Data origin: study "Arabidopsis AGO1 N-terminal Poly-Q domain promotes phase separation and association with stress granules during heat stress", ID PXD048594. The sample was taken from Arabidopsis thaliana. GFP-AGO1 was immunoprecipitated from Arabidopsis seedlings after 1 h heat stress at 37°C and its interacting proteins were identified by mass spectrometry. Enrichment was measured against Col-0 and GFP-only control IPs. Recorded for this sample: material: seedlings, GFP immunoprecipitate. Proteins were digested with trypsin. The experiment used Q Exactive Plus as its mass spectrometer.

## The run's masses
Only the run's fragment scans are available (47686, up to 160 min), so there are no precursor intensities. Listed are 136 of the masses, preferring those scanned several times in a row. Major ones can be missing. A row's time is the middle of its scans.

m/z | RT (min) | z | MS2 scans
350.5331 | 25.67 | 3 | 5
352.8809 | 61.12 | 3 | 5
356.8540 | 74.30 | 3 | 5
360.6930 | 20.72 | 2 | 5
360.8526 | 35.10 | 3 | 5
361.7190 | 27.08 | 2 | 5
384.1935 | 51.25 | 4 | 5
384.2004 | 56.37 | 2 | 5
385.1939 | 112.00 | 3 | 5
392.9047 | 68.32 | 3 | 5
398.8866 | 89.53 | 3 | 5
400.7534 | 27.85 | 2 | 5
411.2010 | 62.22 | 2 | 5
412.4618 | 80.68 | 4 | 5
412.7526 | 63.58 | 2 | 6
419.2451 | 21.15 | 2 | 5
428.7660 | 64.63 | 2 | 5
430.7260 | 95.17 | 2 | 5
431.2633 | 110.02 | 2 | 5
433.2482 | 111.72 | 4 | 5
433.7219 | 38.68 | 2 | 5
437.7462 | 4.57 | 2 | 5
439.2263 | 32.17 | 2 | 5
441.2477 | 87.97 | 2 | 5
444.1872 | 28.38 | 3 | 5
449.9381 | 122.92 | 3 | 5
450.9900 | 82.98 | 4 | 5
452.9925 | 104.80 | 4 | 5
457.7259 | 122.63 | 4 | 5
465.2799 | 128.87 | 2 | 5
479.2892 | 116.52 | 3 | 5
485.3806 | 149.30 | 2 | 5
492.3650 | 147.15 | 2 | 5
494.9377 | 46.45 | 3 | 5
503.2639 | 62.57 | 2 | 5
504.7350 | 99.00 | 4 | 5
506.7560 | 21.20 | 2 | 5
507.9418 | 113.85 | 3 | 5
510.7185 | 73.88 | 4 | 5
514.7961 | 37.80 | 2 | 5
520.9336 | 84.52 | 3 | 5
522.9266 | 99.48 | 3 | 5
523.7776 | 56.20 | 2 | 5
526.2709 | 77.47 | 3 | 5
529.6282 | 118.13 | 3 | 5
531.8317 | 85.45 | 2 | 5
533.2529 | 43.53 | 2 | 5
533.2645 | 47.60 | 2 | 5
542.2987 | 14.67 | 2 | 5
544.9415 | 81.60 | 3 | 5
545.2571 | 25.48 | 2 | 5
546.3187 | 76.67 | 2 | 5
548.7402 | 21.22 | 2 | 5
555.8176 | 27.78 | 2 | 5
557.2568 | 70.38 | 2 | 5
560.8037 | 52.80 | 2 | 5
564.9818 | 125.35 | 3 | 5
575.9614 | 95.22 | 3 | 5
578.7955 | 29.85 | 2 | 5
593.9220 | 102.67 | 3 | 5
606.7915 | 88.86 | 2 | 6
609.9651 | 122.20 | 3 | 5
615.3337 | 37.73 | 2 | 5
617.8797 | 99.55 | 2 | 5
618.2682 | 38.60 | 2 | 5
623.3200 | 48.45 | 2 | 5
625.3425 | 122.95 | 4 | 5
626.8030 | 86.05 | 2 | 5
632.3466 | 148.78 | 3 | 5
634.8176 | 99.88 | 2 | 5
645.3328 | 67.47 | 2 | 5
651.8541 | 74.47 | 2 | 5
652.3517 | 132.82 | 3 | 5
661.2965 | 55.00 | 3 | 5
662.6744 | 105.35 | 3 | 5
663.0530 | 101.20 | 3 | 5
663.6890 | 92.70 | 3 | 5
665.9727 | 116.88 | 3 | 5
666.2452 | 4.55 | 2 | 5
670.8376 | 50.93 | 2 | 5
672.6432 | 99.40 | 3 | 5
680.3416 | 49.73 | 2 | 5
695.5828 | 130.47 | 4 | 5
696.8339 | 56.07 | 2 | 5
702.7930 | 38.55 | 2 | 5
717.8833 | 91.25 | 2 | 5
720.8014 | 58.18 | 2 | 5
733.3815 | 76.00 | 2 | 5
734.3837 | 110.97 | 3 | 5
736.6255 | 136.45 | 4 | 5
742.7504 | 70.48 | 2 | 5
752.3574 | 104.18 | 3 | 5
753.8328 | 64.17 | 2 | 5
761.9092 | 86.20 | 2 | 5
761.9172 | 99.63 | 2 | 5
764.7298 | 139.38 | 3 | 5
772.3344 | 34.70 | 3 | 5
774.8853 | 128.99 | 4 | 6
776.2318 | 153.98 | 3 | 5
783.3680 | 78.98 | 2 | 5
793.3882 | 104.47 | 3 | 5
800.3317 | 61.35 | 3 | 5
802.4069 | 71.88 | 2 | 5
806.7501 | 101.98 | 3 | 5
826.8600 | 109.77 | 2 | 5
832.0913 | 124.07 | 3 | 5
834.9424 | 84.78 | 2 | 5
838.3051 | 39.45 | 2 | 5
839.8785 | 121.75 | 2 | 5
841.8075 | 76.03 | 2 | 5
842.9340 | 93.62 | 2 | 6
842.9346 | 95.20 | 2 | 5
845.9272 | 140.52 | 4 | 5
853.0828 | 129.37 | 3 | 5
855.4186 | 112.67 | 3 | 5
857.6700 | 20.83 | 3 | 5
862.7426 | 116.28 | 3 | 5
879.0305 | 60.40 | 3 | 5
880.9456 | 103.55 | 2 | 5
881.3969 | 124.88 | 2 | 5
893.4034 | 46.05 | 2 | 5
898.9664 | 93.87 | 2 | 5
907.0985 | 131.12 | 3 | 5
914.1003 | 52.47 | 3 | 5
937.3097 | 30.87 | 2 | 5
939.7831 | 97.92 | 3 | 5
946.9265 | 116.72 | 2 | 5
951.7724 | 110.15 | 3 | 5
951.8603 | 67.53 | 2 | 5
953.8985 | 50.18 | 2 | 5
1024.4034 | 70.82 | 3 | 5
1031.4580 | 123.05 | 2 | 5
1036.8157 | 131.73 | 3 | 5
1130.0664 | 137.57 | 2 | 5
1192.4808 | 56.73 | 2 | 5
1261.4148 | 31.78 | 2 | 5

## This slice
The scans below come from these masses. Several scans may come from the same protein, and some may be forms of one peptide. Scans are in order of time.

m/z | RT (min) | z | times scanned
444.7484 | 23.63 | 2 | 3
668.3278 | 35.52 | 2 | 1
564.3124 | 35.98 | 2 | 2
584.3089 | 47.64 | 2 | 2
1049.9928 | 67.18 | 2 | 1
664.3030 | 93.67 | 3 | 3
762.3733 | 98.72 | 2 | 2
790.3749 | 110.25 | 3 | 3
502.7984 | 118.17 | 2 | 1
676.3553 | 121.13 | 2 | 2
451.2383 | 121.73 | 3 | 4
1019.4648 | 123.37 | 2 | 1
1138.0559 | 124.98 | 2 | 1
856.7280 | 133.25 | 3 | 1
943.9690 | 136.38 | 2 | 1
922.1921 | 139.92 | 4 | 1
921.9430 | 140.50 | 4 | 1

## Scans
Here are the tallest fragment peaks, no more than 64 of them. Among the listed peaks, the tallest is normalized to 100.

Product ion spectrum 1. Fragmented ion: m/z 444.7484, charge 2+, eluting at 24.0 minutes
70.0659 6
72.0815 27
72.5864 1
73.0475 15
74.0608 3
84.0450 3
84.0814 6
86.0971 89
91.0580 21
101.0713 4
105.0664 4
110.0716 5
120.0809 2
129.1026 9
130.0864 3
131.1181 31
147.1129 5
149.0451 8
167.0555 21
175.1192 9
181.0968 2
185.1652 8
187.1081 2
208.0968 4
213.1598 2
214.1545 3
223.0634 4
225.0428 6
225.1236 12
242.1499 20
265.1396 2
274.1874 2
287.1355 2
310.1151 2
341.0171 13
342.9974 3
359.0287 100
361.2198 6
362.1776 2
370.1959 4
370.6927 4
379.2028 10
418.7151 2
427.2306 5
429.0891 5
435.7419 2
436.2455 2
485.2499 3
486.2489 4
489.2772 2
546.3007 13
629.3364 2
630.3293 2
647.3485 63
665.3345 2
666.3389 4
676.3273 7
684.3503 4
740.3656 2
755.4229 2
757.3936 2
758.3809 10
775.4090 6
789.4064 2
Candidate sequences: {"LQTGQSVR": "secure, 99%"}
Source protein: 110 kDa U5 small nuclear ribonucleoprotein component CLO (CLO, Q9LNC5) (or a close relative)
Assignments:
70.0659 6 unknown
72.0815 27 immonium V
72.5864 1 unknown
73.0475 15 unknown
74.0608 3 immonium T
84.0450 3 immonium Q-NH3
84.0814 6 unknown
86.0971 89 immonium L/I
91.0580 21 unknown
101.0713 4 immonium Q
105.0664 4 unknown
110.0716 5 unknown
120.0809 2 unknown
129.1026 9 unknown
130.0864 3 unknown
131.1181 31 unknown
147.1129 5 unknown
149.0451 8 unknown
167.0555 21 unknown
175.1192 9 y_1+
181.0968 2 unknown
185.1652 8 unknown
187.1081 2 int(SV)
208.0968 4 unknown
213.1598 2 unknown
214.1545 3 a_2+
223.0634 4 unknown
225.0428 6 unknown
225.1236 12 b_2-NH3+
242.1499 20 b_2+
265.1396 2 y_5-NH3++
274.1874 2 y_2+
287.1355 2 int(QTG)
310.1151 2 unknown
341.0171 13 unknown
342.9974 3 unknown
359.0287 100 unknown
361.2198 6 y_3+
362.1776 2 unknown
370.1959 4 unknown
370.6927 4 unknown
379.2028 10 y_7-H2O++
418.7151 2 unknown
427.2306 5 unknown
429.0891 5 unknown
435.7419 2 parent-H2O++
436.2455 2 parent-H2O++ isotope
485.2499 3 unknown
486.2489 4 unknown
489.2772 2 y_4+
546.3007 13 y_5+
629.3364 2 y_6-H2O+
630.3293 2 unknown
647.3485 63 y_6+
665.3345 2 unknown
666.3389 4 unknown
676.3273 7 unknown
684.3503 4 unknown
740.3656 2 unknown
755.4229 2 unknown
757.3936 2 y_7-H2O+
758.3809 10 y_7-NH3+
775.4090 6 y_7+
789.4064 2 unknown

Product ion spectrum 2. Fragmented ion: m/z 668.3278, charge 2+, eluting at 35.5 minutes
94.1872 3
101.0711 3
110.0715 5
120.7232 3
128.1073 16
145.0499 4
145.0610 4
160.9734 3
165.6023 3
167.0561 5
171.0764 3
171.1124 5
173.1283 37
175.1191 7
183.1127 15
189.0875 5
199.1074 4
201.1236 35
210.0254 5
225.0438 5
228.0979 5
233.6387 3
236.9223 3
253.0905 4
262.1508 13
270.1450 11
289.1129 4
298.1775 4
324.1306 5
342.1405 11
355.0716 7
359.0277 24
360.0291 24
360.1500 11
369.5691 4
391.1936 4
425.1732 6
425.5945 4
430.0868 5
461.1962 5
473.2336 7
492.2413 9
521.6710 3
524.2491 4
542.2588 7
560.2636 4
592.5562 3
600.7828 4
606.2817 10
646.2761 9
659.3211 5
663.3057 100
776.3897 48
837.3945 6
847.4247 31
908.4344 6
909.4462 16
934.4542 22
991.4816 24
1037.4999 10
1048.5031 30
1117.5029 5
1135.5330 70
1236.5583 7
Candidate sequences: {"VTSGGSAIGNTESR": "secure, 99%"}
Source protein: Probable inactive ATP-dependent zinc metalloprotease FTSHI 5, chloroplastic (FTSHI5, F4J3N2)
Assignments:
94.1872 3 unknown
101.0711 3 unknown
110.0715 5 unknown
120.7232 3 unknown
128.1073 16 unknown
145.0499 4 unknown
145.0610 4 int(SG)
160.9734 3 unknown
165.6023 3 unknown
167.0561 5 unknown
171.0764 3 int(TS-H2O)
171.1124 5 int(IG)
173.1283 37 a_2+
175.1191 7 y_1+
183.1127 15 b_2-H2O+
189.0875 5 int(TS)
199.1074 4 unknown
201.1236 35 b_2+
210.0254 5 unknown
225.0438 5 unknown
228.0979 5 unknown
233.6387 3 unknown
236.9223 3 unknown
253.0905 4 unknown
262.1508 13 y_2+
270.1450 11 b_3-H2O+
289.1129 4 int(SGGS)
298.1775 4 unknown
324.1306 5 unknown
342.1405 11 unknown
355.0716 7 unknown
359.0277 24 unknown
360.0291 24 unknown
360.1500 11 unknown
369.5691 4 unknown
391.1936 4 y_3+
425.1732 6 unknown
425.5945 4 unknown
430.0868 5 unknown
461.1962 5 unknown
473.2336 7 unknown
492.2413 9 y_4+
521.6710 3 unknown
524.2491 4 unknown
542.2588 7 b_7-H2O+
560.2636 4 b_7+
592.5562 3 unknown
600.7828 4 unknown
606.2817 10 y_5+
646.2761 9 y_6-NH3+
659.3211 5 parent-H2O++
663.3057 100 y_6+
776.3897 48 y_7+
837.3945 6 unknown
847.4247 31 y_8+
908.4344 6 unknown
909.4462 16 unknown
934.4542 22 y_9+
991.4816 24 y_10+
1037.4999 10 unknown
1048.5031 30 y_11+
1117.5029 5 unknown
1135.5330 70 y_12+
1236.5583 7 unknown

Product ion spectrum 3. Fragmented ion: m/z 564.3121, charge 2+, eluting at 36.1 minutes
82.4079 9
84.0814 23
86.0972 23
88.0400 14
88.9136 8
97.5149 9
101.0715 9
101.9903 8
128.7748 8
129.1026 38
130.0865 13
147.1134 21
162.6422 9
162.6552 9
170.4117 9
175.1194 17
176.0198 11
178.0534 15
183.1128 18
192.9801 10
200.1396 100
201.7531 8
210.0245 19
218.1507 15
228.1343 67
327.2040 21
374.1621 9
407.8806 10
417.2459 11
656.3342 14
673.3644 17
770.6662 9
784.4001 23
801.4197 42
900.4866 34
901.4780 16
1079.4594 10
Candidate sequences: {"NLVQQQAQAK": "secure, 99%"}
Source protein: a variant or close relative of hypothetical protein (AT9943_LOCUS9955, A0A7G2ELM8)
Assignments:
82.4079 9 unknown
84.0814 23 immonium K-NH3
86.0972 23 immonium L/I
88.0400 14 unknown
88.9136 8 unknown
97.5149 9 unknown
101.0715 9 immonium Q
101.9903 8 unknown
128.7748 8 unknown
129.1026 38 y_1-H2O+
130.0865 13 y_1-NH3+
147.1134 21 y_1+
162.6422 9 unknown
162.6552 9 unknown
170.4117 9 unknown
175.1194 17 unknown
176.0198 11 unknown
178.0534 15 unknown
183.1128 18 unknown
192.9801 10 unknown
200.1396 100 a_2+
201.7531 8 unknown
210.0245 19 unknown
218.1507 15 y_2+
228.1343 67 b_2+
327.2040 21 b_3+
374.1621 9 unknown
407.8806 10 unknown
417.2459 11 y_4+
656.3342 14 y_6-NH3+
673.3644 17 y_6+
770.6662 9 unknown
784.4001 23 y_7-NH3+
801.4197 42 y_7+
900.4866 34 y_8+
901.4780 16 unknown
1079.4594 10 unknown

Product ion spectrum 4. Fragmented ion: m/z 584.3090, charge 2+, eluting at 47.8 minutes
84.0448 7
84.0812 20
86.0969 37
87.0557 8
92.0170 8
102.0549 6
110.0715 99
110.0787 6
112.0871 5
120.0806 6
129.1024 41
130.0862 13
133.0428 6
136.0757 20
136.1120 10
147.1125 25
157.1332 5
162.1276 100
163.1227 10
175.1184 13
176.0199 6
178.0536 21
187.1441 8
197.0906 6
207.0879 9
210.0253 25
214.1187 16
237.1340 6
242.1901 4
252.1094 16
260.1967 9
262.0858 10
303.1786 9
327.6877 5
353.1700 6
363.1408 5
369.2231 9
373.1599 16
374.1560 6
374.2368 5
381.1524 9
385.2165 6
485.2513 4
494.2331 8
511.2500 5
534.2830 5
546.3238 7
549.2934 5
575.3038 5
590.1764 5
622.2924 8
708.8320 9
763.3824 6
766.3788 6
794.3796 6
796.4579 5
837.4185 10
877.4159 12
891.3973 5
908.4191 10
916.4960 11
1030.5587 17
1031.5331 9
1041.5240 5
Candidate sequences: {"HNEIQTANIK": "secure, 99%"}
Source protein: Coatomer subunit beta'-2 (At1g52360, Q9C827) (or a close relative)
Assignments:
84.0448 7 immonium E-H2O
84.0812 20 immonium K-NH3
86.0969 37 immonium L/I
87.0557 8 immonium N
92.0170 8 unknown
102.0549 6 immonium E
110.0715 99 immonium H
110.0787 6 unknown
112.0871 5 unknown
120.0806 6 unknown
129.1024 41 y_1-H2O+
130.0862 13 y_1-NH3+
133.0428 6 unknown
136.0757 20 unknown
136.1120 10 unknown
147.1125 25 y_1+
157.1332 5 unknown
162.1276 100 unknown
163.1227 10 unknown
175.1184 13 unknown
176.0199 6 unknown
178.0536 21 unknown
187.1441 8 unknown
197.0906 6 unknown
207.0879 9 unknown
210.0253 25 unknown
214.1187 16 unknown
237.1340 6 unknown
242.1901 4 unknown
252.1094 16 b_2+
260.1967 9 y_2+
262.0858 10 unknown
303.1786 9 unknown
327.6877 5 unknown
353.1700 6 b_6-H2O++
363.1408 5 b_3-H2O+
369.2231 9 unknown
373.1599 16 unknown
374.1560 6 unknown
374.2368 5 y_3+
381.1524 9 b_3+
385.2165 6 unknown
485.2513 4 unknown
494.2331 8 b_4+
511.2500 5 b_9++
534.2830 5 unknown
546.3238 7 y_5+
549.2934 5 unknown
575.3038 5 parent-H2O++
590.1764 5 unknown
622.2924 8 b_5+
708.8320 9 unknown
763.3824 6 unknown
766.3788 6 a_7+
794.3796 6 b_7+
796.4579 5 unknown
837.4185 10 unknown
877.4159 12 unknown
891.3973 5 b_8-NH3+
908.4191 10 b_8+
916.4960 11 y_8+
1030.5587 17 y_9+
1031.5331 9 unknown
1041.5240 5 unknown

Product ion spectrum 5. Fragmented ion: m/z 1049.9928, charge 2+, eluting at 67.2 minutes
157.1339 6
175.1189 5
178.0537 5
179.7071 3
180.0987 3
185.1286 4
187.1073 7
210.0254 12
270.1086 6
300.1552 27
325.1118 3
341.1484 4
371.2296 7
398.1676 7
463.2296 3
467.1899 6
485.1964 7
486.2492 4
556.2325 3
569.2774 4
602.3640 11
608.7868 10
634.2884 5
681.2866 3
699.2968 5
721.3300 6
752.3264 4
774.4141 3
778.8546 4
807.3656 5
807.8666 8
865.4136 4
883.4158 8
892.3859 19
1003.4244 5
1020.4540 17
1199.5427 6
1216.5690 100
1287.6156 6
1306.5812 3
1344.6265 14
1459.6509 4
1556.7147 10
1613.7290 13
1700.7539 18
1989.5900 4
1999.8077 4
Candidate sequences: {"AIDVSGPDGAPVQGNSGGGSSGGR": "secure, 99%"}
Source protein: Cold shock protein 2 (CSP2, Q41188)
Assignments:
157.1339 6 a_2+
175.1189 5 y_1+
178.0537 5 unknown
179.7071 3 unknown
180.0987 3 unknown
185.1286 4 b_2+
187.1073 7 int(VS)
210.0254 12 unknown
270.1086 6 int(GPD)
300.1552 27 b_3+
325.1118 3 unknown
341.1484 4 int(PDGA)
371.2296 7 unknown
398.1676 7 unknown
463.2296 3 y_5+
467.1899 6 unknown
485.1964 7 unknown
486.2492 4 unknown
556.2325 3 unknown
569.2774 4 unknown
602.3640 11 unknown
608.7868 10 y_14++
634.2884 5 y_8+
681.2866 3 unknown
699.2968 5 unknown
721.3300 6 y_9+
752.3264 4 unknown
774.4141 3 unknown
778.8546 4 y_18++
807.3656 5 y_19++
807.8666 8 y_19++ isotope
865.4136 4 b_10-H2O+
883.4158 8 b_10+
892.3859 19 y_11+
1003.4244 5 y_12-NH3+
1020.4540 17 y_12+
1199.5427 6 y_14-NH3+
1216.5690 100 y_14+
1287.6156 6 y_15+
1306.5812 3 unknown
1344.6265 14 y_16+
1459.6509 4 y_17+
1556.7147 10 y_18+
1613.7290 13 y_19+
1700.7539 18 y_20+
1989.5900 4 unknown
1999.8077 4 unknown

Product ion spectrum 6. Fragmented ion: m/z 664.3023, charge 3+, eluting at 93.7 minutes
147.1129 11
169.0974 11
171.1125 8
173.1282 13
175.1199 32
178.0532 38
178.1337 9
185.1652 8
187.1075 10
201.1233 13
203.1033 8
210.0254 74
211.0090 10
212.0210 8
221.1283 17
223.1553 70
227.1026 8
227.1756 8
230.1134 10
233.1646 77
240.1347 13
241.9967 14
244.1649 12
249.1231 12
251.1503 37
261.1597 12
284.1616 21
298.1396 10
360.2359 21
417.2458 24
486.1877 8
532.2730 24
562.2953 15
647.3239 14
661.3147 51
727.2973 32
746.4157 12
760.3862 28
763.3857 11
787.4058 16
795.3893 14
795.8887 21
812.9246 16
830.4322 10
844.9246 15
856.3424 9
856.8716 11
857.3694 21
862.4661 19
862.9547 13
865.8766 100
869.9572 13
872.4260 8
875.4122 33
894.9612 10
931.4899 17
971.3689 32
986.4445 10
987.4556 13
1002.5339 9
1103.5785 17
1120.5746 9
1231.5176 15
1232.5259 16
Candidate sequences: {"FLPRDENDEDVEDLER": "secure, 99%"}
Source protein: Putative transcription elongation factor SPT5 homolog 1 (At4g08350, Q9STN3)
Assignments:
147.1129 11 unknown
169.0974 11 unknown
171.1125 8 unknown
173.1282 13 unknown
175.1199 32 y_1+
178.0532 38 unknown
178.1337 9 unknown
185.1652 8 unknown
187.1075 10 unknown
201.1233 13 unknown
203.1033 8 unknown
210.0254 74 unknown
211.0090 10 unknown
212.0210 8 unknown
221.1283 17 unknown
223.1553 70 unknown
227.1026 8 unknown
227.1756 8 unknown
230.1134 10 unknown
233.1646 77 a_2+
240.1347 13 unknown
241.9967 14 unknown
244.1649 12 unknown
249.1231 12 unknown
251.1503 37 unknown
261.1597 12 b_2+
284.1616 21 unknown
298.1396 10 unknown
360.2359 21 unknown
417.2458 24 y_3+
486.1877 8 unknown
532.2730 24 y_4+
562.2953 15 unknown
647.3239 14 unknown
661.3147 51 y_5+
727.2973 32 int(PRDEND)
746.4157 12 unknown
760.3862 28 y_6+
763.3857 11 unknown
787.4058 16 unknown
795.3893 14 unknown
795.8887 21 unknown
812.9246 16 unknown
830.4322 10 unknown
844.9246 15 unknown
856.3424 9 unknown
856.8716 11 y_14-H2O++
857.3694 21 y_14-NH3++
862.4661 19 unknown
862.9547 13 unknown
865.8766 100 y_14++
869.9572 13 unknown
872.4260 8 b_7+
875.4122 33 y_7+
894.9612 10 unknown
931.4899 17 unknown
971.3689 32 unknown
986.4445 10 y_8-H2O+
987.4556 13 b_8+
1002.5339 9 unknown
1103.5785 17 unknown
1120.5746 9 unknown
1231.5176 15 b_10+
1232.5259 16 b_10+ isotope

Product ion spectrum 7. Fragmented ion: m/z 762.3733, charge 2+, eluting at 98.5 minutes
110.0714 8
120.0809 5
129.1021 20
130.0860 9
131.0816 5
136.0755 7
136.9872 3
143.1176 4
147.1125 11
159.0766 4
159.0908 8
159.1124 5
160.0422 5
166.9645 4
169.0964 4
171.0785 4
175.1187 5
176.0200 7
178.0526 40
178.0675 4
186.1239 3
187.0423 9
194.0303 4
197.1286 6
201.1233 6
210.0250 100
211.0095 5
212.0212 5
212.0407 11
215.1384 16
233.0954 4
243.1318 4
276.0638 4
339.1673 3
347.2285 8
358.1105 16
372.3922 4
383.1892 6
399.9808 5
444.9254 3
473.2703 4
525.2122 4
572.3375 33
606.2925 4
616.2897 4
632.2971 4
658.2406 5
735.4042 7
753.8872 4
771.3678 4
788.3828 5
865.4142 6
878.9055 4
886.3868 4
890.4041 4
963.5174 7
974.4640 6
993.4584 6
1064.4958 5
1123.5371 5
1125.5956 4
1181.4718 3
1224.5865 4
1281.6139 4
Candidate sequences: {"ELGTC[Carbamidomethyl]DLYPQSLK": "secure, 99%"}
Source protein: Coatomer subunit beta'-2 (At1g52360, Q9C827) (or a close relative)
Assignments:
110.0714 8 unknown
120.0809 5 unknown
129.1021 20 y_1-H2O+
130.0860 9 y_1-NH3+
131.0816 5 unknown
136.0755 7 immonium Y
136.9872 3 unknown
143.1176 4 unknown
147.1125 11 y_1+
159.0766 4 unknown
159.0908 8 unknown
159.1124 5 unknown
160.0422 5 unknown
166.9645 4 unknown
169.0964 4 unknown
171.0785 4 unknown
175.1187 5 unknown
176.0200 7 unknown
178.0526 40 unknown
178.0675 4 unknown
186.1239 3 unknown
187.0423 9 unknown
194.0303 4 unknown
197.1286 6 unknown
201.1233 6 unknown
210.0250 100 unknown
211.0095 5 unknown
212.0212 5 unknown
212.0407 11 unknown
215.1384 16 a_2+
233.0954 4 unknown
243.1318 4 b_2+
276.0638 4 unknown
339.1673 3 unknown
347.2285 8 y_3+
358.1105 16 unknown
372.3922 4 unknown
383.1892 6 b_4-H2O+
399.9808 5 unknown
444.9254 3 unknown
473.2703 4 unknown
525.2122 4 unknown
572.3375 33 y_5+
606.2925 4 unknown
616.2897 4 unknown
632.2971 4 y_11-H2O++
658.2406 5 b_6-H2O+
735.4042 7 y_6+
753.8872 4 unknown
771.3678 4 unknown
788.3828 5 unknown
865.4142 6 unknown
878.9055 4 unknown
886.3868 4 unknown
890.4041 4 unknown
963.5174 7 y_8+
974.4640 6 unknown
993.4584 6 unknown
1064.4958 5 unknown
1123.5371 5 y_9+
1125.5956 4 unknown
1181.4718 3 unknown
1224.5865 4 y_10+
1281.6139 4 y_11+

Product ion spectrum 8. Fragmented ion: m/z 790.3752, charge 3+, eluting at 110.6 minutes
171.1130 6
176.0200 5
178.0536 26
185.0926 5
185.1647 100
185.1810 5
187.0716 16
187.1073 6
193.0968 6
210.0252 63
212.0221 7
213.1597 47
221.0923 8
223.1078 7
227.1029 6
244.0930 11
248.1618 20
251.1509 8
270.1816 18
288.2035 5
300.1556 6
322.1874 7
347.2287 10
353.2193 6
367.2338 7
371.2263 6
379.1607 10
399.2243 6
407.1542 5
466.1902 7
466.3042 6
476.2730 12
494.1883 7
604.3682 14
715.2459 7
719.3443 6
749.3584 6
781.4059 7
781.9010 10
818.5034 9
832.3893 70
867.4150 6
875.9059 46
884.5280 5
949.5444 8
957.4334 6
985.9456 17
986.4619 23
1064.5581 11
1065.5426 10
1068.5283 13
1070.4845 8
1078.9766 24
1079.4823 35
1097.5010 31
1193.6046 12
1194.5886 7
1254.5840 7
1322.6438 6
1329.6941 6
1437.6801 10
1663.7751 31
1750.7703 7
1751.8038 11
Candidate sequences: {"VLGEGYSPEDEEDMTIKEVTK": "secure, 99%"}
Source protein: 110 kDa U5 small nuclear ribonucleoprotein component CLO (CLO, Q9LNC5) (or a close relative)
Assignments:
171.1130 6 int(LG)
176.0200 5 unknown
178.0536 26 unknown
185.0926 5 int(SP)
185.1647 100 a_2+
185.1810 5 unknown
187.0716 16 int(GE)
187.1073 6 unknown
193.0968 6 int(GY-CO)
210.0252 63 unknown
212.0221 7 unknown
213.1597 47 b_2+
221.0923 8 int(GY)
223.1078 7 unknown
227.1029 6 int(PE)
244.0930 11 int(GEG)
248.1618 20 y_2+
251.1509 8 unknown
270.1816 18 b_3+
288.2035 5 unknown
300.1556 6 int(LGE)
322.1874 7 unknown
347.2287 10 y_3+
353.2193 6 unknown
367.2338 7 unknown
371.2263 6 a_4+
379.1607 10 unknown
399.2243 6 b_4+
407.1542 5 int(GEGY)
466.1902 7 unknown
466.3042 6 unknown
476.2730 12 y_4+
494.1883 7 unknown
604.3682 14 y_5+
715.2459 7 int(PEDEED)
719.3443 6 y_12++
749.3584 6 unknown
781.4059 7 unknown
781.9010 10 unknown
818.5034 9 y_7+
832.3893 70 y_14++
867.4150 6 unknown
875.9059 46 y_15++
884.5280 5 unknown
949.5444 8 y_8+
957.4334 6 y_16++
985.9456 17 y_17++
986.4619 23 unknown
1064.5581 11 y_9+
1065.5426 10 unknown
1068.5283 13 unknown
1070.4845 8 y_19-NH3++
1078.9766 24 y_19++
1079.4823 35 y_19++ isotope
1097.5010 31 unknown
1193.6046 12 y_10+
1194.5886 7 unknown
1254.5840 7 unknown
1322.6438 6 y_11+
1329.6941 6 unknown
1437.6801 10 y_12+
1663.7751 31 y_14+
1750.7703 7 unknown
1751.8038 11 unknown

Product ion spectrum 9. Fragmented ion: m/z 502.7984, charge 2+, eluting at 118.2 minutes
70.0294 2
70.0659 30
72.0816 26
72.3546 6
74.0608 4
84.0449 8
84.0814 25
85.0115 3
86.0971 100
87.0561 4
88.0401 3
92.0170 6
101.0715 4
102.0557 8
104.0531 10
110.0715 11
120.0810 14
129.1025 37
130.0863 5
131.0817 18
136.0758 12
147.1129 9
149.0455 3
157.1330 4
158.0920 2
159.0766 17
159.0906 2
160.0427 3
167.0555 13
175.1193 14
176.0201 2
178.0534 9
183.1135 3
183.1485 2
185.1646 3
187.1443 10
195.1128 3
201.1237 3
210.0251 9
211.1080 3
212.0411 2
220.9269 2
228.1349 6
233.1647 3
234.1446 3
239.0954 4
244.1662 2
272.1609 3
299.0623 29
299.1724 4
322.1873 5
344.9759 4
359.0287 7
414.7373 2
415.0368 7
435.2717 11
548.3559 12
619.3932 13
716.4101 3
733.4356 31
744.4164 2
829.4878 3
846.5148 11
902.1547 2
Candidate sequences: {"SALNALLFR": "secure, 99%"}
Source protein: hypothetical protein (AT9943_LOCUS9955, A0A7G2ELM8)
Assignments:
70.0294 2 unknown
70.0659 30 unknown
72.0816 26 unknown
72.3546 6 unknown
74.0608 4 unknown
84.0449 8 unknown
84.0814 25 unknown
85.0115 3 unknown
86.0971 100 immonium L/I
87.0561 4 immonium N
88.0401 3 unknown
92.0170 6 unknown
101.0715 4 unknown
102.0557 8 unknown
104.0531 10 unknown
110.0715 11 unknown
120.0810 14 immonium F
129.1025 37 unknown
130.0863 5 unknown
131.0817 18 a_2+
136.0758 12 unknown
147.1129 9 unknown
149.0455 3 unknown
157.1330 4 unknown
158.0920 2 y_1-NH3+
159.0766 17 b_2+
159.0906 2 unknown
160.0427 3 unknown
167.0555 13 unknown
175.1193 14 y_1+
176.0201 2 unknown
178.0534 9 unknown
183.1135 3 unknown
183.1485 2 unknown
185.1646 3 unknown
187.1443 10 unknown
195.1128 3 unknown
201.1237 3 unknown
210.0251 9 unknown
211.1080 3 unknown
212.0411 2 unknown
220.9269 2 unknown
228.1349 6 int(LN)
233.1647 3 unknown
234.1446 3 unknown
239.0954 4 unknown
244.1662 2 a_3+
272.1609 3 b_3+
299.0623 29 unknown
299.1724 4 int(ALN)
322.1873 5 y_2+
344.9759 4 unknown
359.0287 7 unknown
414.7373 2 unknown
415.0368 7 unknown
435.2717 11 y_3+
548.3559 12 y_4+
619.3932 13 y_5+
716.4101 3 y_6-NH3+
733.4356 31 y_6+
744.4164 2 unknown
829.4878 3 y_7-NH3+
846.5148 11 y_7+
902.1547 2 unknown

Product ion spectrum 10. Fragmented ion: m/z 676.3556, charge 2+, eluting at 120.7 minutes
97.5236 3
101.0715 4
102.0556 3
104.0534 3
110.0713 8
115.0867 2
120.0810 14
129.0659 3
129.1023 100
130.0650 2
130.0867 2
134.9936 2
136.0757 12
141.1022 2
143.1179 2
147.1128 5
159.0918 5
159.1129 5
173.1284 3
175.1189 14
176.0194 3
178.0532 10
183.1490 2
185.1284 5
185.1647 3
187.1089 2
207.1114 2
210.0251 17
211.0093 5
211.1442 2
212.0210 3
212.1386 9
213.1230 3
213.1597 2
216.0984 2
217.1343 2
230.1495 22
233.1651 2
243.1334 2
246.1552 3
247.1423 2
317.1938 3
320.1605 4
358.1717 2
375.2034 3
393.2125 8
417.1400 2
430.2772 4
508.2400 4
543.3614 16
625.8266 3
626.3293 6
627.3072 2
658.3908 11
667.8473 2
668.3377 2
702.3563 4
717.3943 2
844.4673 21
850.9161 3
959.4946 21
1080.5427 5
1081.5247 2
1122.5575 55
Candidate sequences: {"TKYDWDLLAAR": "secure, 99%"}
Source protein: 110 kDa U5 small nuclear ribonucleoprotein component CLO (CLO, Q9LNC5) (or a close relative)
Assignments:
97.5236 3 unknown
101.0715 4 unknown
102.0556 3 unknown
104.0534 3 unknown
110.0713 8 unknown
115.0867 2 unknown
120.0810 14 unknown
129.0659 3 unknown
129.1023 100 unknown
130.0650 2 unknown
130.0867 2 unknown
134.9936 2 unknown
136.0757 12 immonium Y
141.1022 2 unknown
143.1179 2 unknown
147.1128 5 unknown
159.0918 5 immonium W
159.1129 5 unknown
173.1284 3 unknown
175.1189 14 y_1+
176.0194 3 unknown
178.0532 10 unknown
183.1490 2 unknown
185.1284 5 int(LA)
185.1647 3 unknown
187.1089 2 unknown
207.1114 2 unknown
210.0251 17 unknown
211.0093 5 unknown
211.1442 2 unknown
212.0210 3 unknown
212.1386 9 b_2-H2O+
213.1230 3 b_2-NH3+
213.1597 2 unknown
216.0984 2 unknown
217.1343 2 unknown
230.1495 22 b_2+
233.1651 2 unknown
243.1334 2 unknown
246.1552 3 y_2+
247.1423 2 unknown
317.1938 3 y_3+
320.1605 4 unknown
358.1717 2 unknown
375.2034 3 b_3-H2O+
393.2125 8 b_3+
417.1400 2 int(DWD)
430.2772 4 y_4+
508.2400 4 b_4+
543.3614 16 y_5+
625.8266 3 y_10++
626.3293 6 unknown
627.3072 2 unknown
658.3908 11 y_6+
667.8473 2 unknown
668.3377 2 unknown
702.3563 4 unknown
717.3943 2 unknown
844.4673 21 y_7+
850.9161 3 unknown
959.4946 21 y_8+
1080.5427 5 unknown
1081.5247 2 unknown
1122.5575 55 y_9+

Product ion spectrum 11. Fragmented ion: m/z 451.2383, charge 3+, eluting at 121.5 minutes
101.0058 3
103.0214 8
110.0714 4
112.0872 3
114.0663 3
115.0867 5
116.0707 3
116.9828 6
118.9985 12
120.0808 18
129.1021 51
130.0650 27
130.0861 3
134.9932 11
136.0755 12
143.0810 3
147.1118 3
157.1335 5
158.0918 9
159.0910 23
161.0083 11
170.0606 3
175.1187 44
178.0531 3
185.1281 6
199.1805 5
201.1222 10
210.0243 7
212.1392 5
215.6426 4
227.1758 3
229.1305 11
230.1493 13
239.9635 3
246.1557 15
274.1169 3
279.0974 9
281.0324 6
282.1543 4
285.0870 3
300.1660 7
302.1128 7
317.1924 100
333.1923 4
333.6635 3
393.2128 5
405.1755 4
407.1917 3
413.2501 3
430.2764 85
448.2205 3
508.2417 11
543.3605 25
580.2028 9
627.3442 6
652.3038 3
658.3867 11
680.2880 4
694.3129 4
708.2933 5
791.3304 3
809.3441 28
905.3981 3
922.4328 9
Same neutral mass as scan 10, in a different charge state. Recurring here: scan 10's b_3+, b_4+, y_1+, y_2+, y_3+, y_4+, y_5+ and y_6+.
Candidate sequences: {"TKYDWDLLAAR": "probable, 95%"}
Source protein: 110 kDa U5 small nuclear ribonucleoprotein component CLO (CLO, Q9LNC5) (or a close relative)
Assignments:
101.0058 3 unknown
103.0214 8 unknown
110.0714 4 unknown
112.0872 3 immonium R-NH3
114.0663 3 unknown
115.0867 5 int(AA-CO)
116.0707 3 unknown
116.9828 6 unknown
118.9985 12 unknown
120.0808 18 unknown
129.1021 51 unknown
130.0650 27 unknown
130.0861 3 unknown
134.9932 11 unknown
136.0755 12 immonium Y
143.0810 3 int(AA)
147.1118 3 unknown
157.1335 5 int(LA-CO)
158.0918 9 y_1-NH3+
159.0910 23 immonium W
161.0083 11 unknown
170.0606 3 unknown
175.1187 44 y_1+
178.0531 3 unknown
185.1281 6 int(LA)
199.1805 5 int(LL-CO)
201.1222 10 unknown
210.0243 7 unknown
212.1392 5 b_2-H2O+
215.6426 4 y_4++
227.1758 3 int(LL)
229.1305 11 y_2-NH3+
230.1493 13 b_2+
239.9635 3 unknown
246.1557 15 y_2+
274.1169 3 int(DW-CO)
279.0974 9 int(YD)
281.0324 6 unknown
282.1543 4 unknown
285.0870 3 unknown
300.1660 7 y_3-NH3+
302.1128 7 int(DW)
317.1924 100 y_3+
333.1923 4 unknown
333.6635 3 unknown
393.2128 5 b_3+
405.1755 4 b_6++
407.1917 3 int(KYD)
413.2501 3 y_4-NH3+
430.2764 85 y_4+
448.2205 3 unknown
508.2417 11 b_4+
543.3605 25 y_5+
580.2028 9 int(YDWD)
627.3442 6 unknown
652.3038 3 unknown
658.3867 11 y_6+
680.2880 4 unknown
694.3129 4 b_5+
708.2933 5 unknown
791.3304 3 b_6-H2O+
809.3441 28 b_6+
905.3981 3 b_7-NH3+
922.4328 9 b_7+

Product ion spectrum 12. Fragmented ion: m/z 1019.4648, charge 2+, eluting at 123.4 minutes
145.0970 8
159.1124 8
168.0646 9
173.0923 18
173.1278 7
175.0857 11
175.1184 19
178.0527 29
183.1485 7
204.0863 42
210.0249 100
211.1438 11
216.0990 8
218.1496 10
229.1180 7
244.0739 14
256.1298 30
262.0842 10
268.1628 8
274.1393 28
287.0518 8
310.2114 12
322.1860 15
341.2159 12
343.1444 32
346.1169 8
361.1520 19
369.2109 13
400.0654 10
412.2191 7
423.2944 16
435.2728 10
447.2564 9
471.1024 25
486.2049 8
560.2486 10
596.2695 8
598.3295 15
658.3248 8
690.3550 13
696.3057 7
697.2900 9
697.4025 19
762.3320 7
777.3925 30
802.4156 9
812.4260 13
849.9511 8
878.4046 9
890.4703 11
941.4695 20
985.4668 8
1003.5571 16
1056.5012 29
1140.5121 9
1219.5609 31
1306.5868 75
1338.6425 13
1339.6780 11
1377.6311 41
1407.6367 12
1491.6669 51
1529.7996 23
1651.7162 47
Candidate sequences: {"TATLC[Carbamidomethyl]NASYDEDVYIFR": "secure, 99%"}
Source protein: 110 kDa U5 small nuclear ribonucleoprotein component CLO (CLO, Q9LNC5) (or a close relative)
Assignments:
145.0970 8 a_2+
159.1124 8 unknown
168.0646 9 unknown
173.0923 18 b_2+
173.1278 7 unknown
175.0857 11 unknown
175.1184 19 y_1+
178.0527 29 unknown
183.1485 7 unknown
204.0863 42 unknown
210.0249 100 unknown
211.1438 11 unknown
216.0990 8 unknown
218.1496 10 unknown
229.1180 7 unknown
244.0739 14 unknown
256.1298 30 b_3-H2O+
262.0842 10 unknown
268.1628 8 unknown
274.1393 28 b_3+
287.0518 8 unknown
310.2114 12 unknown
322.1860 15 y_2+
341.2159 12 unknown
343.1444 32 unknown
346.1169 8 int(C[Carbamidomethyl]NA)
361.1520 19 unknown
369.2109 13 b_4-H2O+
400.0654 10 unknown
412.2191 7 unknown
423.2944 16 unknown
435.2728 10 y_3+
447.2564 9 unknown
471.1024 25 unknown
486.2049 8 unknown
560.2486 10 unknown
596.2695 8 unknown
598.3295 15 y_4+
658.3248 8 unknown
690.3550 13 unknown
696.3057 7 unknown
697.2900 9 unknown
697.4025 19 y_5+
762.3320 7 unknown
777.3925 30 unknown
802.4156 9 unknown
812.4260 13 y_6+
849.9511 8 unknown
878.4046 9 unknown
890.4703 11 unknown
941.4695 20 y_7+
985.4668 8 unknown
1003.5571 16 unknown
1056.5012 29 y_8+
1140.5121 9 unknown
1219.5609 31 y_9+
1306.5868 75 y_10+
1338.6425 13 unknown
1339.6780 11 unknown
1377.6311 41 y_11+
1407.6367 12 unknown
1491.6669 51 y_12+
1529.7996 23 unknown
1651.7162 47 y_13+

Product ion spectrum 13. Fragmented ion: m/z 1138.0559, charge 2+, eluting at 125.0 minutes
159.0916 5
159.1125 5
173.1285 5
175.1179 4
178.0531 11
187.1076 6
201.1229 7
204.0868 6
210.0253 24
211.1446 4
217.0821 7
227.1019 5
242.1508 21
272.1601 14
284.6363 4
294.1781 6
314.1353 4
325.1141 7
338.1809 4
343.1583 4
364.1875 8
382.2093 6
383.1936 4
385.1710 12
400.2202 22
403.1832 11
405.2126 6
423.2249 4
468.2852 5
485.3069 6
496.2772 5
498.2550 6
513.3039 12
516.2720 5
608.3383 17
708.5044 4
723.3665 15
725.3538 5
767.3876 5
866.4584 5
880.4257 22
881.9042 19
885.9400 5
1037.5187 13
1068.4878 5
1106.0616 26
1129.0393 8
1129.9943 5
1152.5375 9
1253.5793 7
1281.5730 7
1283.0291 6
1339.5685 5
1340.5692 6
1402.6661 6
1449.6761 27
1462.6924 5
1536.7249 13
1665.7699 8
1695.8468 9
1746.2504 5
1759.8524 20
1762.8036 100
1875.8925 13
Candidate sequences: {"SAIQLPESPAEDGNVGQMLYR": "secure, 99%"}
Source protein: hypothetical protein (At1g52510, A0A178W824)
Assignments:
159.0916 5 unknown
159.1125 5 unknown
173.1285 5 unknown
175.1179 4 y_1+
178.0531 11 unknown
187.1076 6 unknown
201.1229 7 unknown
204.0868 6 unknown
210.0253 24 unknown
211.1446 4 int(LP)
217.0821 7 int(ES)
227.1019 5 int(PE)
242.1508 21 int(IQ)
272.1601 14 b_3+
284.6363 4 unknown
294.1781 6 unknown
314.1353 4 int(PES)
325.1141 7 unknown
338.1809 4 y_2+
343.1583 4 unknown
364.1875 8 unknown
382.2093 6 b_4-H2O+
383.1936 4 b_4-NH3+
385.1710 12 int(ESPA)
400.2202 22 b_4+
403.1832 11 unknown
405.2126 6 unknown
423.2249 4 unknown
468.2852 5 unknown
485.3069 6 a_5+
496.2772 5 b_5-NH3+
498.2550 6 unknown
513.3039 12 b_5+
516.2720 5 unknown
608.3383 17 unknown
708.5044 4 unknown
723.3665 15 unknown
725.3538 5 y_13++
767.3876 5 y_6+
866.4584 5 y_7+
880.4257 22 unknown
881.9042 19 y_16++
885.9400 5 unknown
1037.5187 13 y_9+
1068.4878 5 unknown
1106.0616 26 unknown
1129.0393 8 parent-H2O++
1129.9943 5 unknown
1152.5375 9 y_10+
1253.5793 7 unknown
1281.5730 7 y_11+
1283.0291 6 unknown
1339.5685 5 unknown
1340.5692 6 unknown
1402.6661 6 unknown
1449.6761 27 y_13+
1462.6924 5 unknown
1536.7249 13 y_14+
1665.7699 8 y_15+
1695.8468 9 unknown
1746.2504 5 unknown
1759.8524 20 unknown
1762.8036 100 y_16+
1875.8925 13 y_17+

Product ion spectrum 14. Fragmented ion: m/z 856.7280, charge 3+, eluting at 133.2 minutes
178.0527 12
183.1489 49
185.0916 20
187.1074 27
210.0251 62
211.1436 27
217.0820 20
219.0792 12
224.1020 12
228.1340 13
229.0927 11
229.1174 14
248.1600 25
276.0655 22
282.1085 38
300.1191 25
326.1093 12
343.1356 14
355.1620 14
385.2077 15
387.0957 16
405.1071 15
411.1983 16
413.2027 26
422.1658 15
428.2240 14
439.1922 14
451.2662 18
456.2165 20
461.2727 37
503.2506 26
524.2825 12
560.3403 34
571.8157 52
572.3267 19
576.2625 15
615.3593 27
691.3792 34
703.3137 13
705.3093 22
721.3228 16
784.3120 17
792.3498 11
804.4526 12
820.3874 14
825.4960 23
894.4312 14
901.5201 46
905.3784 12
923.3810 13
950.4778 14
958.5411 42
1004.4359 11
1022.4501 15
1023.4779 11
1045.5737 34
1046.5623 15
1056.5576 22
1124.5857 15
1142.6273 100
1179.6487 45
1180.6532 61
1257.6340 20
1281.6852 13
Candidate sequences: {"DSPIYESMVEC[Carbamidomethyl]DPSGPLMVNVTK": "secure, 99%"}
Source protein: 110 kDa U5 small nuclear ribonucleoprotein component CLO (CLO, Q9LNC5) (or a close relative)
Assignments:
178.0527 12 unknown
183.1489 49 int(PI-CO)
185.0916 20 int(SP)
187.1074 27 unknown
210.0251 62 unknown
211.1436 27 int(PI)
217.0820 20 int(ES)
219.0792 12 int(SM)
224.1020 12 unknown
228.1340 13 unknown
229.0927 11 unknown
229.1174 14 int(VE)
248.1600 25 y_2+
276.0655 22 int(C[Carbamidomethyl]D)
282.1085 38 b_3-H2O+
300.1191 25 b_3+
326.1093 12 unknown
343.1356 14 unknown
355.1620 14 unknown
385.2077 15 a_4+
387.0957 16 int(EC[Carbamidomethyl]D-H2O)
405.1071 15 int(EC[Carbamidomethyl]D)
411.1983 16 unknown
413.2027 26 b_4+
422.1658 15 unknown
428.2240 14 unknown
439.1922 14 unknown
451.2662 18 y_8++
456.2165 20 unknown
461.2727 37 y_4+
503.2506 26 int(PIYE)
524.2825 12 unknown
560.3403 34 y_5+
571.8157 52 y_11++
572.3267 19 unknown
576.2625 15 b_5+
615.3593 27 unknown
691.3792 34 y_6+
703.3137 13 unknown
705.3093 22 b_6+
721.3228 16 int(PIYESM)
784.3120 17 unknown
792.3498 11 b_7+
804.4526 12 unknown
820.3874 14 unknown
825.4960 23 unknown
894.4312 14 unknown
901.5201 46 y_8+
905.3784 12 b_8-H2O+
923.3810 13 b_8+
950.4778 14 unknown
958.5411 42 y_9+
1004.4359 11 b_9-H2O+
1022.4501 15 b_9+
1023.4779 11 unknown
1045.5737 34 y_10+
1046.5623 15 unknown
1056.5576 22 unknown
1124.5857 15 unknown
1142.6273 100 y_11+
1179.6487 45 unknown
1180.6532 61 unknown
1257.6340 20 y_12+
1281.6852 13 unknown

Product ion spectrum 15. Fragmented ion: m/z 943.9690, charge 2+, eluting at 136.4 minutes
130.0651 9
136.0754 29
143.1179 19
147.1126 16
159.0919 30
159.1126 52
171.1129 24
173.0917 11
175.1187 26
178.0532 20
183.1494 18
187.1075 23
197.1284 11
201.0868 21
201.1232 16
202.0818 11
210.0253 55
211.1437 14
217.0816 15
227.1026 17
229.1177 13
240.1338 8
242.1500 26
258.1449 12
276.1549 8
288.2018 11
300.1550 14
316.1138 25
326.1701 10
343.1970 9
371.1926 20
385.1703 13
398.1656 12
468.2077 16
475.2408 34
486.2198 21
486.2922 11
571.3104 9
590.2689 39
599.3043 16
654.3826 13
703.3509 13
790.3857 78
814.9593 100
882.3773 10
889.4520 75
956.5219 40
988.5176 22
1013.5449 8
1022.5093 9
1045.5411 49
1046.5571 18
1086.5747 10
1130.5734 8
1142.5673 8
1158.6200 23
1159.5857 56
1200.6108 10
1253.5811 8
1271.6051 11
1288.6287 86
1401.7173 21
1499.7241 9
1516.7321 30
Candidate sequences: {"GLAEDIENGVVSIDWNR": "secure, 99%"}
Source protein: 110 kDa U5 small nuclear ribonucleoprotein component CLO (CLO, Q9LNC5) (or a close relative)
Assignments:
130.0651 9 unknown
136.0754 29 unknown
143.1179 19 a_2+
147.1126 16 unknown
159.0919 30 immonium W
159.1126 52 int(VS-CO)
171.1129 24 b_2+
173.0917 11 int(AE-CO)
175.1187 26 y_1+
178.0532 20 unknown
183.1494 18 unknown
187.1075 23 int(VS)
197.1284 11 unknown
201.0868 21 int(AE)
201.1232 16 int(SI)
202.0818 11 unknown
210.0253 55 unknown
211.1437 14 unknown
217.0816 15 unknown
227.1026 17 unknown
229.1177 13 int(DI)
240.1338 8 unknown
242.1500 26 b_3+
258.1449 12 unknown
276.1549 8 unknown
288.2018 11 unknown
300.1550 14 unknown
316.1138 25 int(AED)
326.1701 10 unknown
343.1970 9 a_4+
371.1926 20 b_4+
385.1703 13 unknown
398.1656 12 unknown
468.2077 16 b_5-H2O+
475.2408 34 y_3+
486.2198 21 b_5+
486.2922 11 unknown
571.3104 9 a_6+
590.2689 39 y_4+
599.3043 16 b_6+
654.3826 13 unknown
703.3509 13 y_5+
790.3857 78 y_6+
814.9593 100 unknown
882.3773 10 b_9-NH3+
889.4520 75 y_7+
956.5219 40 unknown
988.5176 22 y_8+
1013.5449 8 unknown
1022.5093 9 unknown
1045.5411 49 y_9+
1046.5571 18 unknown
1086.5747 10 unknown
1130.5734 8 unknown
1142.5673 8 y_10-NH3+
1158.6200 23 unknown
1159.5857 56 y_10+
1200.6108 10 unknown
1253.5811 8 unknown
1271.6051 11 y_11-NH3+
1288.6287 86 y_11+
1401.7173 21 y_12+
1499.7241 9 y_13-NH3+
1516.7321 30 y_13+

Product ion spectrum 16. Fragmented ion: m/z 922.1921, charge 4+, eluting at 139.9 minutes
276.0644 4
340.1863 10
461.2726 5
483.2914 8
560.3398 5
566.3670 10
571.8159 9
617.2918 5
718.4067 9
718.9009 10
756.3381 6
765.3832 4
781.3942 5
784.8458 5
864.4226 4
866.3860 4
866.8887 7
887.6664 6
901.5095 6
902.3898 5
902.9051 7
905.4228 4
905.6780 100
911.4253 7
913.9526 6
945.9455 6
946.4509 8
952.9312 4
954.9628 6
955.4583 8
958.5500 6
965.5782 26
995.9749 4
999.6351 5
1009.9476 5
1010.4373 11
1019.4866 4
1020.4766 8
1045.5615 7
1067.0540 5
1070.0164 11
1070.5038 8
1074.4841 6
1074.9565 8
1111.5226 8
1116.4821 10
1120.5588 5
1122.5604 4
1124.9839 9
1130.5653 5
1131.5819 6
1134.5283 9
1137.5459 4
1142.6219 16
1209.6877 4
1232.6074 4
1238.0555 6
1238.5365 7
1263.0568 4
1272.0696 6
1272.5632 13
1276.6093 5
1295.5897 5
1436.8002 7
Candidate sequences: {"KVDHSYTGTKDSPIYESMVEC[Carbamidomethyl]DPSGPLMVNVTK as its M+1 isotope": "probable, 90%"}
Source protein: 110 kDa U5 small nuclear ribonucleoprotein component CLO (CLO, Q9LNC5) (or a close relative)
Assignments:
276.0644 4 unknown
340.1863 10 unknown
461.2726 5 y_4+
483.2914 8 unknown
560.3398 5 y_5+
566.3670 10 unknown
571.8159 9 y_11++
617.2918 5 unknown
718.4067 9 unknown
718.9009 10 unknown
756.3381 6 unknown
765.3832 4 b_14++
781.3942 5 unknown
784.8458 5 unknown
864.4226 4 unknown
866.3860 4 unknown
866.8887 7 unknown
887.6664 6 unknown
901.5095 6 y_8+
902.3898 5 unknown
902.9051 7 b_16-NH3++
905.4228 4 unknown
905.6780 100 unknown
911.4253 7 b_16++
913.9526 6 unknown
945.9455 6 b_17-H2O++
946.4509 8 b_17-NH3++
952.9312 4 unknown
954.9628 6 b_17++
955.4583 8 b_17++ isotope
958.5500 6 y_9+
965.5782 26 unknown
995.9749 4 unknown
999.6351 5 unknown
1009.9476 5 unknown
1010.4373 11 unknown
1019.4866 4 unknown
1020.4766 8 b_18++
1045.5615 7 y_10+
1067.0540 5 unknown
1070.0164 11 b_19++
1070.5038 8 unknown
1074.4841 6 unknown
1074.9565 8 unknown
1111.5226 8 unknown
1116.4821 10 unknown
1120.5588 5 unknown
1122.5604 4 unknown
1124.9839 9 unknown
1130.5653 5 unknown
1131.5819 6 unknown
1134.5283 9 b_20++
1137.5459 4 unknown
1142.6219 16 y_11+
1209.6877 4 unknown
1232.6074 4 b_11+
1238.0555 6 unknown
1238.5365 7 unknown
1263.0568 4 b_22-H2O++
1272.0696 6 b_22++
1272.5632 13 b_22++ isotope
1276.6093 5 unknown
1295.5897 5 unknown
1436.8002 7 unknown

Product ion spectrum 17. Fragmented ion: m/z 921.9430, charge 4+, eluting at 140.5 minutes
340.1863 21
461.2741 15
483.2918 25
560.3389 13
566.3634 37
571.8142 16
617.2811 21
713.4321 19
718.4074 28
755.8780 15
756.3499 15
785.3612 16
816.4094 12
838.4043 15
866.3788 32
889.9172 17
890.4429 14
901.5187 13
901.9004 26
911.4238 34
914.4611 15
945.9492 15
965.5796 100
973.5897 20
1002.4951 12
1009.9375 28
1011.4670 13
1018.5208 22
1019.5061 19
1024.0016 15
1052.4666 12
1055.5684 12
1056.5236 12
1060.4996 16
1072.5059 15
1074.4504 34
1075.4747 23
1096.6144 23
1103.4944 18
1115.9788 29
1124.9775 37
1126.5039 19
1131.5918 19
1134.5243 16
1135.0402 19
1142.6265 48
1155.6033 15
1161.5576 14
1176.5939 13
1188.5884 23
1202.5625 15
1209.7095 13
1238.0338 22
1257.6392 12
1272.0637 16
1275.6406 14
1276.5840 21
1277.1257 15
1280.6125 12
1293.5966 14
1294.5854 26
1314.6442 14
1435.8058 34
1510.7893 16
Compared with scan 14, this peptide measures about 1116.58 Da heavier. The peaks in common include scan 14's y_4+, y_5+, y_8+, y_11+, y_11++ and y_12+.
Candidate sequences: {"KVDHSYTGTKDSPIYESMVEC[Carbamidomethyl]DPSGPLMVNVTK": "probable, 90%", "RPEDIGAGDQGHMFGYATDETPELMPLSHVLATK as its M+1 isotope": "outside chance, 5%"}
Source protein: 110 kDa U5 small nuclear ribonucleoprotein component CLO (CLO, Q9LNC5) (or a close relative)
Assignments for the leading candidate:
340.1863 21 unknown
461.2741 15 y_4+
483.2918 25 unknown
560.3389 13 y_5+
566.3634 37 unknown
571.8142 16 y_11++
617.2811 21 unknown
713.4321 19 unknown
718.4074 28 unknown
755.8780 15 unknown
756.3499 15 unknown
785.3612 16 unknown
816.4094 12 unknown
838.4043 15 b_15-NH3++
866.3788 32 unknown
889.9172 17 unknown
890.4429 14 unknown
901.5187 13 y_8+
901.9004 26 unknown
911.4238 34 b_16++
914.4611 15 unknown
945.9492 15 b_17-H2O++
965.5796 100 unknown
973.5897 20 unknown
1002.4951 12 unknown
1009.9375 28 unknown
1011.4670 13 b_18-H2O++
1018.5208 22 unknown
1019.5061 19 unknown
1024.0016 15 unknown
1052.4666 12 unknown
1055.5684 12 unknown
1056.5236 12 unknown
1060.4996 16 unknown
1072.5059 15 unknown
1074.4504 34 unknown
1075.4747 23 b_29+++
1096.6144 23 unknown
1103.4944 18 unknown
1115.9788 29 unknown
1124.9775 37 unknown
1126.5039 19 y_20-NH3++
1131.5918 19 unknown
1134.5243 16 b_20++
1135.0402 19 y_20++
1142.6265 48 y_11+
1155.6033 15 unknown
1161.5576 14 unknown
1176.5939 13 unknown
1188.5884 23 unknown
1202.5625 15 unknown
1209.7095 13 unknown
1238.0338 22 unknown
1257.6392 12 y_12+
1272.0637 16 b_22++
1275.6406 14 unknown
1276.5840 21 unknown
1277.1257 15 unknown
1280.6125 12 unknown
1293.5966 14 unknown
1294.5854 26 unknown
1314.6442 14 unknown
1435.8058 34 unknown
1510.7893 16 unknown

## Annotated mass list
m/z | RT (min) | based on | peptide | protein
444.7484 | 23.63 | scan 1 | LQTGQSVR | CLO (or a close relative)
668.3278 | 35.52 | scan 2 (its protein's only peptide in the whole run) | VTSGGSAIGNTESR | FTSHI5 (rests on one peptide)
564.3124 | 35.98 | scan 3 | NLVQQQAQAK | a variant or close relative of hypothetical protein (A0A7G2ELM8)
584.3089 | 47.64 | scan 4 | HNEIQTANIK | At1g52360 (or a close relative)
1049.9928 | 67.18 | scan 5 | AIDVSGPDGAPVQGNSGGGSSGGR | CSP2
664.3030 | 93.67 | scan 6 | FLPRDENDEDVEDLER | At4g08350
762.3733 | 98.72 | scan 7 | ELGTC[Carbamidomethyl]DLYPQSLK | At1g52360 (or a close relative)
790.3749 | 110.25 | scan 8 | VLGEGYSPEDEEDMTIKEVTK | CLO (or a close relative)
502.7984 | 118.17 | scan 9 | SALNALLFR | hypothetical protein (A0A7G2ELM8)
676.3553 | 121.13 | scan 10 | TKYDWDLLAAR | CLO (or a close relative)
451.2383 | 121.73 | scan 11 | TKYDWDLLAAR | CLO (or a close relative)
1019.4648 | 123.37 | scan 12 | TATLC[Carbamidomethyl]NASYDEDVYIFR | CLO (or a close relative)
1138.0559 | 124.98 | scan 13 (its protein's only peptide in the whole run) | SAIQLPESPAEDGNVGQMLYR | hypothetical protein (A0A178W824) (rests on one peptide)
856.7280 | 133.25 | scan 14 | DSPIYESMVEC[Carbamidomethyl]DPSGPLMVNVTK | CLO (or a close relative)
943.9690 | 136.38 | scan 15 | GLAEDIENGVVSIDWNR | CLO (or a close relative)
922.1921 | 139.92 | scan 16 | KVDHSYTGTKDSPIYESMVEC[Carbamidomethyl]DPSGPLMVNVTK as its M+1 isotope | CLO (or a close relative)
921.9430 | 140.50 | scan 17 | KVDHSYTGTKDSPIYESMVEC[Carbamidomethyl]DPSGPLMVNVTK | CLO (or a close relative)

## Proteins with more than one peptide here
- Scans 1, 8, 10, 11, 12, 14, 15, 16 and 17: 7 peptides of 110 kDa U5 small nuclear ribonucleoprotein component CLO (CLO, Q9LNC5). These scans cover residues 462-494, 515-543, 576-592, 709-725 and 734-744 of its 987 residues. Each could also come from a close relative.
- Scans 3 and 9: 2 peptides of hypothetical protein (AT9943_LOCUS9955, A0A7G2ELM8) or of its close relatives.
- Scans 4 and 7: 2 peptides of Coatomer subunit beta'-2 (At1g52360, Q9C827). These scans cover residues 319-328 and 348-360 of its 926 residues. Each could also come from a close relative.